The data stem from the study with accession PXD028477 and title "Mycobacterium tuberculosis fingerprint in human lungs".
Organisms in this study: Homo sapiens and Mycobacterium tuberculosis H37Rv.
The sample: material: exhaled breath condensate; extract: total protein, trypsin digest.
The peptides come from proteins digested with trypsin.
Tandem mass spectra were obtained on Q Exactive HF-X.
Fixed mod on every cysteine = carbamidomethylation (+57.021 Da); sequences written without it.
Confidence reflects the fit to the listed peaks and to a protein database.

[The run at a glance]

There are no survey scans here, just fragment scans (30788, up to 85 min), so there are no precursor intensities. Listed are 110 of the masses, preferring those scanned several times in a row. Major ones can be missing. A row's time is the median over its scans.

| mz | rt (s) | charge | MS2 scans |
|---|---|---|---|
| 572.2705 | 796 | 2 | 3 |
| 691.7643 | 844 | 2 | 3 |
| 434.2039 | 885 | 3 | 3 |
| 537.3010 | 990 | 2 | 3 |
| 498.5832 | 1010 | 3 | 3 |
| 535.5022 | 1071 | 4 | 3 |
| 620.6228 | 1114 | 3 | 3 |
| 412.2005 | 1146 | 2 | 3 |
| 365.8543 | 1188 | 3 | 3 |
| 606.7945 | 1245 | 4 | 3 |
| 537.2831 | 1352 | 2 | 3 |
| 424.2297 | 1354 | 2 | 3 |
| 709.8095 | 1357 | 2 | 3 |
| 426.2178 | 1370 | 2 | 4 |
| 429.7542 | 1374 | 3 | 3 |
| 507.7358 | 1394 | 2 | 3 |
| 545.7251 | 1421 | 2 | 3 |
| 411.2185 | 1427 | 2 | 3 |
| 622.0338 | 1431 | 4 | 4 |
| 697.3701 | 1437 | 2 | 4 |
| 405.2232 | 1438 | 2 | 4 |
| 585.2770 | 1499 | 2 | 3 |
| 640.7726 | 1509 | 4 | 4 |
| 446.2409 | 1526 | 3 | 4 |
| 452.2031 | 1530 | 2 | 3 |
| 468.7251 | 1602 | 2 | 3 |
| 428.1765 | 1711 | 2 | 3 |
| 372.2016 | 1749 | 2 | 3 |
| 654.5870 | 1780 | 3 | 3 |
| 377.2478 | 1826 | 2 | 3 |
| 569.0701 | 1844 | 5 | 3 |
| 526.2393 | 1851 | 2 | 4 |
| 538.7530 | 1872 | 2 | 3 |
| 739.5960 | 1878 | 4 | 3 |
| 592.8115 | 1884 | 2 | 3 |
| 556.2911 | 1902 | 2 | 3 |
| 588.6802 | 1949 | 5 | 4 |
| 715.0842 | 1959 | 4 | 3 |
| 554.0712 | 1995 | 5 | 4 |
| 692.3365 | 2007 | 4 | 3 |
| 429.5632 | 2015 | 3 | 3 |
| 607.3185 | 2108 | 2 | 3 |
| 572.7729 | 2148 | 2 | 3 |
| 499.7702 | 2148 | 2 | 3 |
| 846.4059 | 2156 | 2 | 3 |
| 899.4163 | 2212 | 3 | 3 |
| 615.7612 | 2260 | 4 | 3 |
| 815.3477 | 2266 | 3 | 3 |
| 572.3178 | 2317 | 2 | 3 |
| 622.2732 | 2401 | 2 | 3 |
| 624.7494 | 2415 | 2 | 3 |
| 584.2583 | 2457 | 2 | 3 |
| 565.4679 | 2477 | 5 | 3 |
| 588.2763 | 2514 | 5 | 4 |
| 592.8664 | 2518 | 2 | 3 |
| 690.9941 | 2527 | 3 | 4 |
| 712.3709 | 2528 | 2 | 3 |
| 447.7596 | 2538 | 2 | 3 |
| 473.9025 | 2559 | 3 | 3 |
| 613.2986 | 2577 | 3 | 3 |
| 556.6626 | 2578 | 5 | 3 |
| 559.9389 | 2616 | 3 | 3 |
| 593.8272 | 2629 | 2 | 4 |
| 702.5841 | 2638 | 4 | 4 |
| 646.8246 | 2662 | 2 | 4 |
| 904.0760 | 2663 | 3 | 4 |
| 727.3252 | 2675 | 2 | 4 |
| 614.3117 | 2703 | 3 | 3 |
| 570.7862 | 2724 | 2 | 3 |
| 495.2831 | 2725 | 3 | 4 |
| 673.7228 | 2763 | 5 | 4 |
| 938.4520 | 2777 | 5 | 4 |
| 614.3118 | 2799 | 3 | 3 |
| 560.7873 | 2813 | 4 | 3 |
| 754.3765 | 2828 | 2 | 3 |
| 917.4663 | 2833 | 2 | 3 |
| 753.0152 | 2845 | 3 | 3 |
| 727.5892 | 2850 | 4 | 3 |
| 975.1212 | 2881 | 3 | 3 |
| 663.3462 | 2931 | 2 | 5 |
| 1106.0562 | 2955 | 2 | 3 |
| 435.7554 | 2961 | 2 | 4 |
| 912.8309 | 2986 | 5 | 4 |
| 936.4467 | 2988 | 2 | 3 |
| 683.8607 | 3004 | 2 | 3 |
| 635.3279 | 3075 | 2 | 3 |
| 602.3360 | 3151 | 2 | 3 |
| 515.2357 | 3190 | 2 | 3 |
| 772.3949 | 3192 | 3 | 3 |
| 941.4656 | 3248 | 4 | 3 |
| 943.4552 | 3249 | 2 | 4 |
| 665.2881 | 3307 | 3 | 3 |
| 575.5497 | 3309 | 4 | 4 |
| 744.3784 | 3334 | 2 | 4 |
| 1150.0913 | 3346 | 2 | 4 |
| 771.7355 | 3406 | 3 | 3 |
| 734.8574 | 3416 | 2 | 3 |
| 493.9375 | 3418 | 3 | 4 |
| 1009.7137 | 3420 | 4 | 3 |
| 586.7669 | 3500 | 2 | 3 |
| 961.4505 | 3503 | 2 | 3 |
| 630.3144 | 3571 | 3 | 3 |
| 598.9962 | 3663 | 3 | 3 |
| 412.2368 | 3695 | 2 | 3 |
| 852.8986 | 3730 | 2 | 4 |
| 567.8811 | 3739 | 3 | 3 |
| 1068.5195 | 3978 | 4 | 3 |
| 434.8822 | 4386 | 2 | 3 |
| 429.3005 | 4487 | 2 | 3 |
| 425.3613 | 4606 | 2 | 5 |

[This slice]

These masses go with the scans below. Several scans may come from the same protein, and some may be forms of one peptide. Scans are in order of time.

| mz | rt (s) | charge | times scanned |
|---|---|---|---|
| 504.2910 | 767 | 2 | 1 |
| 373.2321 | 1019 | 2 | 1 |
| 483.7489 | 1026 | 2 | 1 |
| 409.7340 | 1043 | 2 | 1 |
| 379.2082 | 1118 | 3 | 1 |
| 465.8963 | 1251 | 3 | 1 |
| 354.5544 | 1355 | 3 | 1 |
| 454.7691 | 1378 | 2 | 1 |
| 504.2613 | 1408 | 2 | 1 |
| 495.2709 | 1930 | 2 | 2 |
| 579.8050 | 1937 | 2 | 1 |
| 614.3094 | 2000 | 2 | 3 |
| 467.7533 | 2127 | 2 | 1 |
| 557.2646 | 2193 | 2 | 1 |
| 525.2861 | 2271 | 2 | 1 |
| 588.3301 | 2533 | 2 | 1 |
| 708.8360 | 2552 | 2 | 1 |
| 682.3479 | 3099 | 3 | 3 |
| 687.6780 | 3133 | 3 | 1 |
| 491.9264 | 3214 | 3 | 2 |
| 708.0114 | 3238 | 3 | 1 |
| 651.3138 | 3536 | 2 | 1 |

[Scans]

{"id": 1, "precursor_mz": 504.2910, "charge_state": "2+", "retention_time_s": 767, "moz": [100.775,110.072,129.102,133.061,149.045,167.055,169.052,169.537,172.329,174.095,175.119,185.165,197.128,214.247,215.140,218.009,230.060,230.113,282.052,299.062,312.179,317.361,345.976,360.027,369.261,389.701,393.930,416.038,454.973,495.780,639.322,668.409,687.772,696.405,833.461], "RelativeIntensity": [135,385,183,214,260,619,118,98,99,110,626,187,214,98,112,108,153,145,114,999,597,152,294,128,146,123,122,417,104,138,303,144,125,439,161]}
Putative peptide: LVRPTEHR 30%
Source protein: N-acetyltransferase Eis (eis, P9WFK7, Mycobacterium tuberculosis), if the peptide is right
Assigned peaks:
y1 +R 175.119
y2 +H 312.179
y5 +PTE 639.322
b3 +LVR 369.261
b6 +PTE 696.405
b7 +H 833.461
y6-NH3++ 389.701
a2 185.165
a6 668.409
parent-NH3++ 495.780
Imm-H 110.072

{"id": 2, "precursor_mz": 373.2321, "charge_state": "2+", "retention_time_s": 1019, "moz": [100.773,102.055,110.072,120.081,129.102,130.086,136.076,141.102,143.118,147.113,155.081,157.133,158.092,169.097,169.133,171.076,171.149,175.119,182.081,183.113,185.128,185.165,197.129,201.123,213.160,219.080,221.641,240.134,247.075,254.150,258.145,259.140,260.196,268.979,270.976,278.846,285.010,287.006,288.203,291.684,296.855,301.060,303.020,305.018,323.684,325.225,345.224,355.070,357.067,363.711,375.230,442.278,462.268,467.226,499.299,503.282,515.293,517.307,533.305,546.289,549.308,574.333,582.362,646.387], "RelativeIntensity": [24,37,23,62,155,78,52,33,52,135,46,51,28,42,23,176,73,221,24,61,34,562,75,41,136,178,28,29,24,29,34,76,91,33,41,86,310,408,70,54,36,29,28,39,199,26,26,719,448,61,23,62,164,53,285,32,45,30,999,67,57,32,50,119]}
Putative peptide: VIASVTR 98%
Source protein: Probable membrane protein (Rv0686, I6XVZ6, Mycobacterium tuberculosis)
Assigned peaks:
y1 +R 175.119
y4 +SVT 462.268
y5 +A 533.305
y6 +I 646.387
b2 +VI 213.160
y1-NH3 158.092
y2-NH3 259.140
y5-H2O 515.293
a2 185.165
internal-ASV-H2O 240.134
internal-ASV 258.145

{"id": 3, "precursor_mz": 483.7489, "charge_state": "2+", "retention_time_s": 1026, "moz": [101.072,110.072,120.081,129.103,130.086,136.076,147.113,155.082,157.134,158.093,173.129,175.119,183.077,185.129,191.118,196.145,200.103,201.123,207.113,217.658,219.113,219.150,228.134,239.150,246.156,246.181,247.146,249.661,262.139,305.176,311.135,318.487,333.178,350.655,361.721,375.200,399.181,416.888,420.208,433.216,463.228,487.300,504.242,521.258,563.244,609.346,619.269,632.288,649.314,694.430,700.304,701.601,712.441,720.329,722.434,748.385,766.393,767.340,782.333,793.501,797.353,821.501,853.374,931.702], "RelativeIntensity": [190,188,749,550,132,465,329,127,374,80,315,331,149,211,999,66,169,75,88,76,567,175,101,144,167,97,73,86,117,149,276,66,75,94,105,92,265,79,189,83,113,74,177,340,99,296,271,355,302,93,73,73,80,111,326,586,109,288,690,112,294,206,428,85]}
Putative peptide: AFVQTSADK 99%
Source protein: Serine/threonine-protein kinase PknH (pknH, P9WI71, Mycobacterium tuberculosis)
Assigned peaks:
y1 +K 147.113
y2 +D 262.139
y3 +A 333.178
y4 +S 420.208
y5 +T 521.258
y6 +Q 649.314
y7 +V 748.385
b2 +AF 219.113
y1-H2O 129.103
y1-NH3 130.086
y6-NH3 632.288
a2 191.118
internal-FVQ 375.200
Imm-Q 101.072
Imm-F 120.081

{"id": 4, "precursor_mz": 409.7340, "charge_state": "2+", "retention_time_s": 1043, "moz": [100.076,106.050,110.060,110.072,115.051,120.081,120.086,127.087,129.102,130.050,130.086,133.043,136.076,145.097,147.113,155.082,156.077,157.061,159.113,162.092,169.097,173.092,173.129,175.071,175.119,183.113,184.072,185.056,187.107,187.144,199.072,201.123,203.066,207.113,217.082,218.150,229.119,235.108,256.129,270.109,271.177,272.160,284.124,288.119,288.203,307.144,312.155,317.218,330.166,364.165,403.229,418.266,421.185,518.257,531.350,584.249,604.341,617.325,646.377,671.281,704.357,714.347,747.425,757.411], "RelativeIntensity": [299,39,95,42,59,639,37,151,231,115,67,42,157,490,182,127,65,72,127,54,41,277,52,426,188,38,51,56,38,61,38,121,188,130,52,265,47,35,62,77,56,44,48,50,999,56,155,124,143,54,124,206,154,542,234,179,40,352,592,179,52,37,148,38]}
Putative peptide: ATDLTVAK 99%
Source protein: Thioredoxin (trxA, P9WG67, Mycobacterium tuberculosis)
Assigned peaks:
y1 +K 147.113
y2 +A 218.150
y3 +V 317.218
y4 +T 418.266
y5 +L 531.350
y6 +D 646.377
y7 +T 747.425
b2 +AT 173.092
b3 +D 288.119
y1-H2O 129.102
y1-NH3 130.086
y2-NH3 201.123
b2-H2O 155.082
b3-H2O 270.109
a2 145.097
internal-TVA 272.160
internal-TDL-H2O 312.155
internal-TDL 330.166
Looks chimeric with: DSVDDIR, charge 2, m/z 410.20; its peaks: y1 175.119, b2 203.066, y2 288.203, y3 403.229, y4 518.257, y5 617.325, y6 704.357

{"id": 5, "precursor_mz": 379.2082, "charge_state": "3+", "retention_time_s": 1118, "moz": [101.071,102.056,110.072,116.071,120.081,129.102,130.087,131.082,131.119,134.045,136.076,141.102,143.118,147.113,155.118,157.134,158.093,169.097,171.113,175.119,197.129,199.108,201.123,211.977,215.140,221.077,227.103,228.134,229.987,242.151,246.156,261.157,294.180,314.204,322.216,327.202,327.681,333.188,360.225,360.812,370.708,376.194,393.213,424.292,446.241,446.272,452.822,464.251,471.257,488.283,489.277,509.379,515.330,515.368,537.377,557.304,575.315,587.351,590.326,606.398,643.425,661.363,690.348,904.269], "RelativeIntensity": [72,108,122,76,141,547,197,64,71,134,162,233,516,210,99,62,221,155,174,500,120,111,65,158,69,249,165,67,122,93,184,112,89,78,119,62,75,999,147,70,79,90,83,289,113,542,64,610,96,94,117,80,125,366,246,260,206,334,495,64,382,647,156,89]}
Putative peptide: KYTAPEISAR 99%
Source protein: Chaperone protein DnaK (dnaK, P9WMJ9, Mycobacterium tuberculosis)
Assigned peaks:
y1 +R 175.119
y2 +A 246.156
y3 +S 333.188
y4 +I 446.272
y5 +E 575.315
b3 +KYT 393.213
b4 +A 464.251
b6 +PE 690.348
y1-NH3 158.093
y5-H2O 557.304
y6-H2O++ 327.681
b4-H2O 446.241
Imm-E 102.056
Imm-Y 136.076

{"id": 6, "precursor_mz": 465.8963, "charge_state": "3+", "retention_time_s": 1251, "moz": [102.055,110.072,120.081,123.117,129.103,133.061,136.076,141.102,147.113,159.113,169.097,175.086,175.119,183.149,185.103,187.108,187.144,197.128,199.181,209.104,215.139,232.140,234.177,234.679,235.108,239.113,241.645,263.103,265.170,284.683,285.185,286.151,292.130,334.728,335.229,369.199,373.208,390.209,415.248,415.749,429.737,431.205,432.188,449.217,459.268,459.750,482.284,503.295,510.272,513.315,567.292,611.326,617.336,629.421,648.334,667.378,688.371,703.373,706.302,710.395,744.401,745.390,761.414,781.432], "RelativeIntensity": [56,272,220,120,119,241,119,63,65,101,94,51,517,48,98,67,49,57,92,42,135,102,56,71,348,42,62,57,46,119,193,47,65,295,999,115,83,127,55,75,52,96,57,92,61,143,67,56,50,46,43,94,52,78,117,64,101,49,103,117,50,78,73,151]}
Putative peptide: DFNTHAVELHGR 99%
Source protein: Probable acyl-CoA dehydrogenase FadE4 (fadE4, P96414, Mycobacterium tuberculosis)
Assigned peaks:
y1 +R 175.119
y2 +G 232.140
y3 +H 369.199
y3++ 185.103
y4 +L 482.284
y4++ 241.645
y5 +E 611.326
y6 +V 710.395
y7 +A 781.432
y8++ +H 459.750
y9++ +T 510.272
y10++ +N 567.292
b2 +DF 263.103
a2 235.108
Imm-E 102.055
Imm-H 110.072
Imm-F 120.081

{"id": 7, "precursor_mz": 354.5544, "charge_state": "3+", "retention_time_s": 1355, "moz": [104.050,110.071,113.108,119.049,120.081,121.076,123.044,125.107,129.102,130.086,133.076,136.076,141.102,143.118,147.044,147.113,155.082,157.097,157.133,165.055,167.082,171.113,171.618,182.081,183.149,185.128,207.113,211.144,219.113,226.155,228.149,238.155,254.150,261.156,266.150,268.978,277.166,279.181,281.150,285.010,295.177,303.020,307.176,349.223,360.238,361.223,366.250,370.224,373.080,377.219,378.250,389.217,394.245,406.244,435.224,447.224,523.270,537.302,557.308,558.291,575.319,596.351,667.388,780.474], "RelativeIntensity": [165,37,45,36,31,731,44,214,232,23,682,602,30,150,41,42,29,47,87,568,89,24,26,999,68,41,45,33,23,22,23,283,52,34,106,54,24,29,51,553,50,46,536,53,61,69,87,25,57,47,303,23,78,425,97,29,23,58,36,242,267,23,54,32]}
Putative peptide: LAPLAIQHAK 90%
Source protein: Probable enoyl-CoA hydratase EchA6 (echA6, P9WNP1, Mycobacterium tuberculosis)
Assigned peaks:
y1 +K 147.113
y5 596.351
y6 +A 667.388
y7 +L 780.474
b2 +LA 185.128
y1-H2O 129.102
y1-NH3 130.086
a2 157.133
Imm-H 110.071

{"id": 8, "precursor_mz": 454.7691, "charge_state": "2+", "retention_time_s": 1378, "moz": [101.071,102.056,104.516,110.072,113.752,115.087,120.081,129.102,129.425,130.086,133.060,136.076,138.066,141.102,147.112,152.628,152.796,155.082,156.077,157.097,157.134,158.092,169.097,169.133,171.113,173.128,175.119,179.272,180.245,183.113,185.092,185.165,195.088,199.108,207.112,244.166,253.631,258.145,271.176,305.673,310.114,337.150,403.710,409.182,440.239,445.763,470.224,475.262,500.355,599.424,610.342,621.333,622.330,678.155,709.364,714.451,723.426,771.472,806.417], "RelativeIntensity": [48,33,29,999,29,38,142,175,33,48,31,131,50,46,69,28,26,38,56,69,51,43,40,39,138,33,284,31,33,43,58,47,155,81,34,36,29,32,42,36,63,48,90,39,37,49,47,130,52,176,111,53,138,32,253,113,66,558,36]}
Putative peptide: HGDVLVIR 99%
Source protein: Probable acyl-CoA dehydrogenase FadE6 (fadE6, P95228, Mycobacterium tuberculosis)
Assigned peaks:
y1 +R 175.119
y4 +LVI 500.355
y5 +V 599.424
y6 +D 714.451
y7 +G 771.472
b2 +HG 195.088
b3 +D 310.114
b4 +V 409.182
b6 +LV 621.333
y1-NH3 158.092
y2-NH3 271.176
parent-H2O++ 445.763
Imm-H 110.072

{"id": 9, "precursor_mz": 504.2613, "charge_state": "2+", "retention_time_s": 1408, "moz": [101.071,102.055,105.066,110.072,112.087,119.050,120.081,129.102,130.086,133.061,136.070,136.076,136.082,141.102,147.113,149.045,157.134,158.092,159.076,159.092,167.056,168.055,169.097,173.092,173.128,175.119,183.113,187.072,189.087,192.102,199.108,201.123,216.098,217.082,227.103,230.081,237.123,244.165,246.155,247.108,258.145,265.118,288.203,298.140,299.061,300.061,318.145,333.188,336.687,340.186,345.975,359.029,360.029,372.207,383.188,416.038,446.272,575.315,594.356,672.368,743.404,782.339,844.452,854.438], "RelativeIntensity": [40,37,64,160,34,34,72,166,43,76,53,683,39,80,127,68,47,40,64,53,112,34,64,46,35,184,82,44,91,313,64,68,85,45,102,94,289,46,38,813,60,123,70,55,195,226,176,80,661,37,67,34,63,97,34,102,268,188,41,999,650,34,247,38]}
Relative to scan 5, the neutral mass is about 128.09 Da lighter. Recurring here: that scan's y1, y2, y3, y4 and y5. Moved by the same mass: that scan's b3 to 265.118 (b2 here).
Putative peptide: YTAPEISAR 99%
Source protein: Chaperone protein DnaK (dnaK, P9WMJ9, Mycobacterium tuberculosis)
Assigned peaks:
y1 +R 175.119
y2 +A 246.155
y3 +S 333.188
y4 +I 446.272
y5 +E 575.315
y6 +P 672.368
y6++ 336.687
y7 +A 743.404
y7++ 372.207
y8 +T 844.452
b2 +YT 265.118
y1-NH3 158.092
b2-H2O 247.108
b3-H2O 318.145
a2 237.123
internal-AP-CO 141.102
internal-SA 159.076
internal-AP 169.097
internal-TA 173.092
internal-IS-CO 173.128
internal-IS-H2O 183.113
internal-PE-CO 199.108
internal-IS 201.123
internal-PE 227.103
internal-APE 298.140
internal-PEI 340.186
Imm-E 102.055
Imm-R-NH3 112.087
Imm-Y 136.076

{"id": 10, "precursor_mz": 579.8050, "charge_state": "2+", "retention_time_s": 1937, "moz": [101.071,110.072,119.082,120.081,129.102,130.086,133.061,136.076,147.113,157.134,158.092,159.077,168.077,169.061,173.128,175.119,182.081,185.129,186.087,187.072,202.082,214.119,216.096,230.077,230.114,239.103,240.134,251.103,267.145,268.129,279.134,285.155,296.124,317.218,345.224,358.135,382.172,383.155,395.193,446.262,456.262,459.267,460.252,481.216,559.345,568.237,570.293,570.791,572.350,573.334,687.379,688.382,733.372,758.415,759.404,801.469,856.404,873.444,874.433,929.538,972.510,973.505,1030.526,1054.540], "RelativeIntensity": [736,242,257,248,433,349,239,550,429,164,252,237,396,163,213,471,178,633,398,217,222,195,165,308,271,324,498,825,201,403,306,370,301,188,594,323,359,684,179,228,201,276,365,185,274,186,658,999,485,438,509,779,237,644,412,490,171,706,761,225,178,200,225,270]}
Putative peptide: NDQLEIEAVK 99%
Source protein: Probable acyl-CoA dehydrogenase FadE6 (fadE6, P95228, Mycobacterium tuberculosis)
Assigned peaks:
y1 +K 147.113
y3 +AV 317.218
y4 +E 446.262
y5 +I 559.345
y6 +E 688.382
y7 +L 801.469
y8 +Q 929.538
b2 +ND 230.077
b3 +Q 358.135
y1-H2O 129.102
y1-NH3 130.086
y8-H2O++ 456.262
a2 202.082
parent-H2O++ 570.791
Imm-Q 101.071
Looks chimeric with: QGVDADINGLR, charge 2, m/z 579.30; its peaks: y1 175.119, b2 186.087, b3 285.155, y3 345.224, y4 459.267, y5 572.350, y6 687.379, y7 758.415, y8 873.444, y9 972.510

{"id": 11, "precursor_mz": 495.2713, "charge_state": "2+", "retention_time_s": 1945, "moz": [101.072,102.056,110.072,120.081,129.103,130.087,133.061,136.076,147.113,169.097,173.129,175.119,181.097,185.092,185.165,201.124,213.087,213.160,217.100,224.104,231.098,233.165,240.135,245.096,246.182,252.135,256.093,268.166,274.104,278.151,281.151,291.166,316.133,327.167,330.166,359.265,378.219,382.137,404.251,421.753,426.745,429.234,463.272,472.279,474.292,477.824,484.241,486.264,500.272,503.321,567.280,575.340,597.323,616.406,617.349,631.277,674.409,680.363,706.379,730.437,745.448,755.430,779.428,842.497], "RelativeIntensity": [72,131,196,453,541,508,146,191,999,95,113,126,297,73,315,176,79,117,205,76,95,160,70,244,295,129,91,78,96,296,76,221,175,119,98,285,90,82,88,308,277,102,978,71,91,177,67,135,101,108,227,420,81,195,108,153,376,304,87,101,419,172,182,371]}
Putative peptide: M(ox)PAVTDLVK 99%
Source protein: Chaperone protein DnaK (dnaK, P9WMJ9, Mycobacterium tuberculosis)
Assigned peaks:
y1 +K 147.113
y2 +V 246.182
y3 +L 359.265
y4 +D 474.292
y5 +T 575.340
y6 +V 674.409
y7 +A 745.448
y8 +P 842.497
y8++ 421.753
b2 +M(ox)P 245.096
b3 +A 316.133
b6 +VTD 631.277
y1-H2O 129.103
y1-NH3 130.087
b2-CH4SO 181.097
b3-CH4SO 252.135
b6-CH4SO 567.280
b7-CH4SO 680.363
b8-CH4SO 779.428
a2 217.100
parent-CH4SO++ 463.272
parent-H2O++ 486.264
internal-PAV 268.166
internal-TDL 330.166
internal-VTDL 429.234
internal-PAVTD 484.241
internal-PAVTDL 597.323

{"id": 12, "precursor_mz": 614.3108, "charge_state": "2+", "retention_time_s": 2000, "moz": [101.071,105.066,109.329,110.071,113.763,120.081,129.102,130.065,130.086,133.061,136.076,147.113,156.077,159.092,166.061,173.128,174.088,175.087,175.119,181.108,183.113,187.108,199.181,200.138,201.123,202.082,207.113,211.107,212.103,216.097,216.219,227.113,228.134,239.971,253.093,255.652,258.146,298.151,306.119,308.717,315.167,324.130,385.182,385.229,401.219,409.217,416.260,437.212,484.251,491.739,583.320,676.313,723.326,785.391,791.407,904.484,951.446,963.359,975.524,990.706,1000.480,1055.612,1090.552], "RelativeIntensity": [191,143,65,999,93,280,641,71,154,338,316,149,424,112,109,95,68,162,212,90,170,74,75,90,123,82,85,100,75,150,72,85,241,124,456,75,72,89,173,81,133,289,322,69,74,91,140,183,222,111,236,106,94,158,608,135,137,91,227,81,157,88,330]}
Putative peptide: HDALPYDLAGR 99%
Source protein: Coenzyme A biosynthesis bifunctional protein CoaBC (coaBC, P9WNZ1, Mycobacterium tuberculosis)
Assigned peaks:
y1 +R 175.119
y4 +LAG 416.260
y7 +PYD 791.407
y8 +L 904.484
y9 +A 975.524
y10 +D 1090.552
b2 +HD 253.093
b3 +A 324.130
b4 +L 437.212
b3-H2O 306.119
a4 409.217
Imm-H 110.071
Imm-Y 136.076

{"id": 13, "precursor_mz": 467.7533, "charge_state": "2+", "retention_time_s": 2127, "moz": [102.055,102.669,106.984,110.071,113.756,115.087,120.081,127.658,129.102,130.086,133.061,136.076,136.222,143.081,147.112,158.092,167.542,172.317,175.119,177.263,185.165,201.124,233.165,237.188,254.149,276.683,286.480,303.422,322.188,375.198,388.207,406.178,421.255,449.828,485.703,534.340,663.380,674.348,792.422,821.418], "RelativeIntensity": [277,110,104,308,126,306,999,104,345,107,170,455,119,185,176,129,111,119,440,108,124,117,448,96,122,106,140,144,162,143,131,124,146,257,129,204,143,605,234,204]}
Putative peptide: AAEELVFR 99%
Source protein: ATP-dependent zinc metalloprotease FtsH (ftsH, P9WQN3, Mycobacterium tuberculosis)
Assigned peaks:
y1 +R 175.119
y2 +F 322.188
y3 +V 421.255
y4 +L 534.340
y5 +E 663.380
y6 +E 792.422
b2 +AA 143.081
y1-NH3 158.092
y6-NH3++ 388.207
a2 115.087
Imm-E 102.055
Imm-F 120.081

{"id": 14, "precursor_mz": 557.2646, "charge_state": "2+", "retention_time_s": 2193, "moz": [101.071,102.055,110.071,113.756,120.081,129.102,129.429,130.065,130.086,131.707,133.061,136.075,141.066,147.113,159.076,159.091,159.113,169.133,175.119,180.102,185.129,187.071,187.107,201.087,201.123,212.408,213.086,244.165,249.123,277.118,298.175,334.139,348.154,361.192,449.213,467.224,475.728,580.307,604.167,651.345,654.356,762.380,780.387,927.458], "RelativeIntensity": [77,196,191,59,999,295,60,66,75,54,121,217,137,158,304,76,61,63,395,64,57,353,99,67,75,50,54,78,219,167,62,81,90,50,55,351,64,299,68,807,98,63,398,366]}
Putative peptide: GEFEAIYER 99%
Source protein: N-acetyltransferase Eis (eis, P9WFK7, Mycobacterium tuberculosis)
Assigned peaks:
y1 +R 175.119
y3 +YE 467.224
y4 +I 580.307
y5 +A 651.345
y6 +E 780.387
y7 +F 927.458
b2 +GE 187.071
b3 +F 334.139
y3-H2O 449.213
y6-H2O 762.380
a2 159.076
internal-AI 185.129
internal-EA 201.087
internal-EF-CO 249.123
internal-EF 277.118
internal-FEA 348.154
Imm-E 102.055
Imm-F 120.081
Imm-Y 136.075

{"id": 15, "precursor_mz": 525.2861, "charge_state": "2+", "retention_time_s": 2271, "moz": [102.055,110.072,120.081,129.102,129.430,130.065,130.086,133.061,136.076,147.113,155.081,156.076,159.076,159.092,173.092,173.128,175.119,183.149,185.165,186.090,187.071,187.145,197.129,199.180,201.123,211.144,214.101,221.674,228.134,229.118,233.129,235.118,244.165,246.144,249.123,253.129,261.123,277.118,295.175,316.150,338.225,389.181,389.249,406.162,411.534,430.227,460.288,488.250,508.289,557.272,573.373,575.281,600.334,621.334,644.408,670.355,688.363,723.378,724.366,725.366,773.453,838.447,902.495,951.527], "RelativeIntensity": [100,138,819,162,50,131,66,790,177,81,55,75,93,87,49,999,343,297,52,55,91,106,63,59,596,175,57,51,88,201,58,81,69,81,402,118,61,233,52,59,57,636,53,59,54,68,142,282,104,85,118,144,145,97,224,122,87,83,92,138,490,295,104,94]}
Putative peptide: FEEALATIR 99%
Source protein: Phthiodiolone/phenolphthiodiolone dimycocerosates ketoreductase (Rv2951c, P9WIB7, Mycobacterium tuberculosis) (or a close relative)
Assigned peaks:
y1 +R 175.119
y3 +TI 389.249
y4 +A 460.288
y5 +L 573.373
y6 +A 644.408
y7 +E 773.453
y8 +E 902.495
b2 +FE 277.118
b3 +E 406.162
a2 249.123
Imm-E 102.055
Imm-F 120.081

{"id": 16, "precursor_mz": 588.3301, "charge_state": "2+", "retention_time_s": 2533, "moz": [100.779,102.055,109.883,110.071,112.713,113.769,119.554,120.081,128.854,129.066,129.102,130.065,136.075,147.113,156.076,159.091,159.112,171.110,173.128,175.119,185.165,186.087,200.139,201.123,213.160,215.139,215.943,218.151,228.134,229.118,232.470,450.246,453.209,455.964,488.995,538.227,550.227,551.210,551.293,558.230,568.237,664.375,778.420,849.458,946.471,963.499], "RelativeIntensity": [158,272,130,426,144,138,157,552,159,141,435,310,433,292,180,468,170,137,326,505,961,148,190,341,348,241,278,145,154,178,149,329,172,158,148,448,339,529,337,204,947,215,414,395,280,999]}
Putative peptide: VINANLTGAFR 99%
Source protein: 3-oxoacyl-[acyl-carrier-protein] reductase MabA (mabA, P9WGT3, Mycobacterium tuberculosis)
Assigned peaks:
y1 +R 175.119
y4 +GAF 450.246
y5 +T 551.293
y6 +L 664.375
y7 +N 778.420
y8 +A 849.458
y9 +N 963.499
b2 +VI 213.160
y9-NH3 946.471
a2 185.165
Imm-F 120.081

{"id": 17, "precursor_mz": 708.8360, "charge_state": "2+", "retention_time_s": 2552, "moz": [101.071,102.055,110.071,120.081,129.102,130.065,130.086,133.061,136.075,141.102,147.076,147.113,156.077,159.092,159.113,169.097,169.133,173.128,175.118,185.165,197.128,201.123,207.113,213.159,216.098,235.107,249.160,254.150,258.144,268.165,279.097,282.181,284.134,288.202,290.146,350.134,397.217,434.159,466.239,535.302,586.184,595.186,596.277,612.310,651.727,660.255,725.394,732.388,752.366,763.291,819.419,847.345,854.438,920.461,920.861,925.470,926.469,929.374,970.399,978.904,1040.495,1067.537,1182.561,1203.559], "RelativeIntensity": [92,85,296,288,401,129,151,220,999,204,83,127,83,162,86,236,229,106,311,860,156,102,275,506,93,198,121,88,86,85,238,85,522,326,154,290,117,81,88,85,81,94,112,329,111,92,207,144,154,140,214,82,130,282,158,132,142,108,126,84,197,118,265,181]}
Putative peptide: YADFTSTEVDIR 99%
Source protein: Uncharacterized protein Rv0966c (Rv0966c, P9WKM1, Mycobacterium tuberculosis) (or a close relative)
Assigned peaks:
y1 +R 175.118
y2 +I 288.202
y6 732.388
y7 +S 819.419
y8 +T 920.461
y9 +F 1067.537
y10 +D 1182.561
b2 +YA 235.107
b3 +D 350.134
a2 207.113
Imm-E 102.055
Imm-F 120.081
Imm-Y 136.075

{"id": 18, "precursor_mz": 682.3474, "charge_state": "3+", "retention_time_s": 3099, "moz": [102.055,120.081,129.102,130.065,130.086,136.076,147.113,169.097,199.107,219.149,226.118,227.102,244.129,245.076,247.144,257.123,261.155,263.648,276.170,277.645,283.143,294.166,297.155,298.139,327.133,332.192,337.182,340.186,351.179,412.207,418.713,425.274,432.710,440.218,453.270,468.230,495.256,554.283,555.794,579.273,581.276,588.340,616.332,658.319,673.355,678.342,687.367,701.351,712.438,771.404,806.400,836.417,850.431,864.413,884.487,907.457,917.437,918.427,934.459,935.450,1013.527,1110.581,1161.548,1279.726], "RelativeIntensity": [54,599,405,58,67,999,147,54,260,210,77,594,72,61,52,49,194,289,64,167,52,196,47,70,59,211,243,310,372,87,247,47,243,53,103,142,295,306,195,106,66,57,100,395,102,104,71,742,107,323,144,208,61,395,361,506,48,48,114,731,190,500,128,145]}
Putative peptide: RHPYFYAPELLYYANK 99%
Assigned peaks:
y1 +K 147.113
y2 +N 261.155
y3 +A 332.192
y4 +Y 495.256
y5 +Y 658.319
y6 +L 771.404
y7 +L 884.487
y8 +E 1013.527
y9 +P 1110.581
y9++ 555.794
b2 +RH 294.166
b4 +PY 554.283
b4++ 277.645
b5 +F 701.351
b5++ 351.179
b6 +Y 864.413
b6++ 432.710
b7 +A 935.450
b7++ 468.230
b9 +PE 1161.548
b9++ 581.276
y1-H2O 129.102
y1-NH3 130.086
y2-NH3 244.129
b7-H2O 917.437
b7-NH3 918.427
a5 673.355
a6 836.417
a7 907.457
internal-AP 169.097
internal-PE-CO 199.107
internal-PE 227.102
internal-APE 298.139
internal-YY 327.133
internal-PEL 340.186
internal-LYY 440.218
internal-PELL 453.270
internal-PELLY 616.332
Imm-E 102.055
Imm-F 120.081
Imm-Y 136.076

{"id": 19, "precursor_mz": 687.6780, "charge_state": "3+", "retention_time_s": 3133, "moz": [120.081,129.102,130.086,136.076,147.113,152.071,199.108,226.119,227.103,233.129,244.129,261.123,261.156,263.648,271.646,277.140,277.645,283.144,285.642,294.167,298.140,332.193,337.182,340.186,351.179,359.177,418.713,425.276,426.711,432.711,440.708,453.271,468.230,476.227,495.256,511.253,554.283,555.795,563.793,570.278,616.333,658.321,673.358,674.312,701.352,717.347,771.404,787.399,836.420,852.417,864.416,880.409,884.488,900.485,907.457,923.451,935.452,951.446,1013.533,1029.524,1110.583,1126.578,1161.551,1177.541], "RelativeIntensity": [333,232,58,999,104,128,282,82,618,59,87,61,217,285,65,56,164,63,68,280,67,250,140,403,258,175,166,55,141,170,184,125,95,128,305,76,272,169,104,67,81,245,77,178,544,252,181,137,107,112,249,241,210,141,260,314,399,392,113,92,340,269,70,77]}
Putative peptide: RHPYFYAP(ox)ELLYYANK 45%; RHP(ox)YFYAPELLYYANK 20%
Too few site-determining ions to place the modification firmly.
Assigned peaks, assuming the first:
y1 +K 147.113
y2 +N 261.156
y3 +A 332.193
y4 +Y 495.256
y5 +Y 658.321
y6 +L 771.404
y7 +L 884.488
y8 +E 1013.533
y9 +P(ox) 1126.578
y9++ 563.793
b2 +RH 294.167
b4 +PY 554.283
b4++ 277.645
b5 +F 701.352
b5++ 351.179
b6 +Y 864.416
b6++ 432.711
b7 +A 935.452
b7++ 468.230
b9 +P(ox)E 1177.541
y1-H2O 129.102
y1-NH3 130.086
y2-NH3 244.129
b2-NH3 277.140
a5 673.358
a6 836.420
a7 907.457
internal-PY-CO 233.129
internal-PY 261.123
internal-LYYA 511.253
Imm-F 120.081
Imm-Y 136.076

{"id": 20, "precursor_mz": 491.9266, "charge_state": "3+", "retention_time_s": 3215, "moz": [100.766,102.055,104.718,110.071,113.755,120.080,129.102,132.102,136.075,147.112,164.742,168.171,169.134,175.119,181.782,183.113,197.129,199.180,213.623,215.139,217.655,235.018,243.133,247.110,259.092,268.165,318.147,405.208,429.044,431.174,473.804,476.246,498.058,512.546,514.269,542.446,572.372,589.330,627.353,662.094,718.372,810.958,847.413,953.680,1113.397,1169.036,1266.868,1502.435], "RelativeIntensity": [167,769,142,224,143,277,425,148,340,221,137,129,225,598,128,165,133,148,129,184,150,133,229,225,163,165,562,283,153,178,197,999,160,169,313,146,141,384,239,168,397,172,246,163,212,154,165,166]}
Putative peptide: M(ox)VAPVLEEIATER 99%
Source protein: Thioredoxin (trxA, P9WG67, Mycobacterium tuberculosis)
Assigned peaks:
y1 +R 175.119
y3 +TE 405.208
y4 +A 476.246
y5 +I 589.330
y6 +E 718.372
y7 +E 847.413
b2 +M(ox)V 247.110
b3 +A 318.147
b5 +PV 514.269
b6 +L 627.353
b2-CH4SO 183.113
internal-VAP 268.165
Imm-E 102.055

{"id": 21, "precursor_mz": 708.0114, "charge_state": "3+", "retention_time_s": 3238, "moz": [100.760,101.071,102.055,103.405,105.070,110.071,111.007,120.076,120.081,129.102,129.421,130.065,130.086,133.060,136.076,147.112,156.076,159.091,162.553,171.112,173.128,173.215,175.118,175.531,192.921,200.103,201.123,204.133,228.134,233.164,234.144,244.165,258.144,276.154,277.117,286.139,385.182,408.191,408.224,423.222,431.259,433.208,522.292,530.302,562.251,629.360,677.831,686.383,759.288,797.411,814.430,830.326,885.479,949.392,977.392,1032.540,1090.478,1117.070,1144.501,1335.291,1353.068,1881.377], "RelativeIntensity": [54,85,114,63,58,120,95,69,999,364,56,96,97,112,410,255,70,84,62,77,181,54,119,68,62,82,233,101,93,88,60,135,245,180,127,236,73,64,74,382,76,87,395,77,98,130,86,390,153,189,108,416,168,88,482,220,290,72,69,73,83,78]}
Putative peptide: RDDAADDAFLFAQGPTGGLGK 99%
Source protein: Probable acyl-CoA dehydrogenase FadE4 (fadE4, P96414, Mycobacterium tuberculosis)
Assigned peaks:
y1 +K 147.112
y2 +G 204.133
y5 +GGL 431.259
y7 +PT 629.360
y8 +G 686.383
y9 +Q 814.430
y10 +A 885.479
y11 +F 1032.540
b7 759.288
b8 +A 830.326
b9 +F 977.392
b10 +L 1090.478
y1-H2O 129.102
y1-NH3 130.086
y6-NH3++ 258.144
a9 949.392
internal-GL 171.112
internal-AQ 200.103
internal-GGL 228.134
internal-FLF 408.224
Imm-Q 101.071
Imm-F 120.081

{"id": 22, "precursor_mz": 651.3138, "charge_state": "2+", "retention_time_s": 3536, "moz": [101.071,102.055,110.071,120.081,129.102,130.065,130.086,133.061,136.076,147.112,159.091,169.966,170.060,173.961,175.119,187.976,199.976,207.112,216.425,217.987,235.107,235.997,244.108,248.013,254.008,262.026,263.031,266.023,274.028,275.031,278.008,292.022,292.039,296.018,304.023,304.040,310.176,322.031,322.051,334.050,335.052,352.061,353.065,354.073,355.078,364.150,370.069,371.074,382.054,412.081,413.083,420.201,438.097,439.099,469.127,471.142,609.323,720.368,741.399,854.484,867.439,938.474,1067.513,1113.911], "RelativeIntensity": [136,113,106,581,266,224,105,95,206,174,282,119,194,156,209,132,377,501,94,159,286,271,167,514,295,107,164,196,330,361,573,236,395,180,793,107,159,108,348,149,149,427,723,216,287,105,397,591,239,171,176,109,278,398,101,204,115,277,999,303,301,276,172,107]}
Putative peptide: SFEAFTDVVMR 99%
Source protein: Conserved protein (Rv0831c, O53842, Mycobacterium tuberculosis)
Assigned peaks:
y1 +R 175.119
y6 720.368
y7 +F 867.439
y8 +A 938.474
y9 +E 1067.513
b2 +SF 235.107
b3 +E 364.150
a2 207.112
Imm-E 102.055
Imm-F 120.081

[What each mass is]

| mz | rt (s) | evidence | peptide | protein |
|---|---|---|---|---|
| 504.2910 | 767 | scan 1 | LVRPTEHR (only a guess) | eis, if the peptide is right |
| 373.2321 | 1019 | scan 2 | VIASVTR | Probable membrane protein (I6XVZ6) |
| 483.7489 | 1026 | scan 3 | AFVQTSADK | pknH |
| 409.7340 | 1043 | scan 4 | ATDLTVAK | trxA |
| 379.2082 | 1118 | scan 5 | KYTAPEISAR | dnaK |
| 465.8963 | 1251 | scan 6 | DFNTHAVELHGR | fadE4 |
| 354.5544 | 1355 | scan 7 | LAPLAIQHAK | echA6 |
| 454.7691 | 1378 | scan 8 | HGDVLVIR | fadE6 |
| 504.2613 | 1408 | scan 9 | YTAPEISAR | dnaK |
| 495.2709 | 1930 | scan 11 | M(ox)PAVTDLVK | dnaK |
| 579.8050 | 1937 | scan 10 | NDQLEIEAVK | fadE6 |
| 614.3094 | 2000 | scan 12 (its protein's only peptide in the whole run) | HDALPYDLAGR | coaBC (rests on one peptide) |
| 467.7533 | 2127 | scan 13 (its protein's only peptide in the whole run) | AAEELVFR | ftsH (rests on one peptide) |
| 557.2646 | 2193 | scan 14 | GEFEAIYER | eis |
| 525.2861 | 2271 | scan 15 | FEEALATIR | Rv2951c (or a close relative) |
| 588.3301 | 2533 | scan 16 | VINANLTGAFR | mabA |
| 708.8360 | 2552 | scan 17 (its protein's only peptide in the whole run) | YADFTSTEVDIR | Rv0966c (or a close relative) (rests on one peptide) |
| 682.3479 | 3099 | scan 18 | RHPYFYAPELLYYANK | - |
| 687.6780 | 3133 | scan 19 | RHPYFYAP(ox)ELLYYANK (only a guess) | - |
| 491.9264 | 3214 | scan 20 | M(ox)VAPVLEEIATER | trxA |
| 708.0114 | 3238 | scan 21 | RDDAADDAFLFAQGPTGGLGK | fadE4 |
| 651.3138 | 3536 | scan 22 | SFEAFTDVVMR | Conserved protein (O53842) |

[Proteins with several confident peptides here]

- Scans 4 and 20: 2 peptides of Thioredoxin (trxA, P9WG67, Mycobacterium tuberculosis). These scans cover residues 42-62 of its 116 residues.
- Scans 5, 9 and 11: 3 peptides of Chaperone protein DnaK (dnaK, P9WMJ9, Mycobacterium tuberculosis). These scans cover residues 85-94 and 319-327 of its 625 residues.
- Scans 6 and 21: 2 peptides of Probable acyl-CoA dehydrogenase FadE4 (fadE4, P96414, Mycobacterium tuberculosis). These scans cover residues 404-424 and 513-524 of its 568 residues.
- Scans 8 and 10: 2 peptides of Probable acyl-CoA dehydrogenase FadE6 (fadE6, P95228, Mycobacterium tuberculosis). These scans cover residues 130-137 and 169-178 of its 731 residues.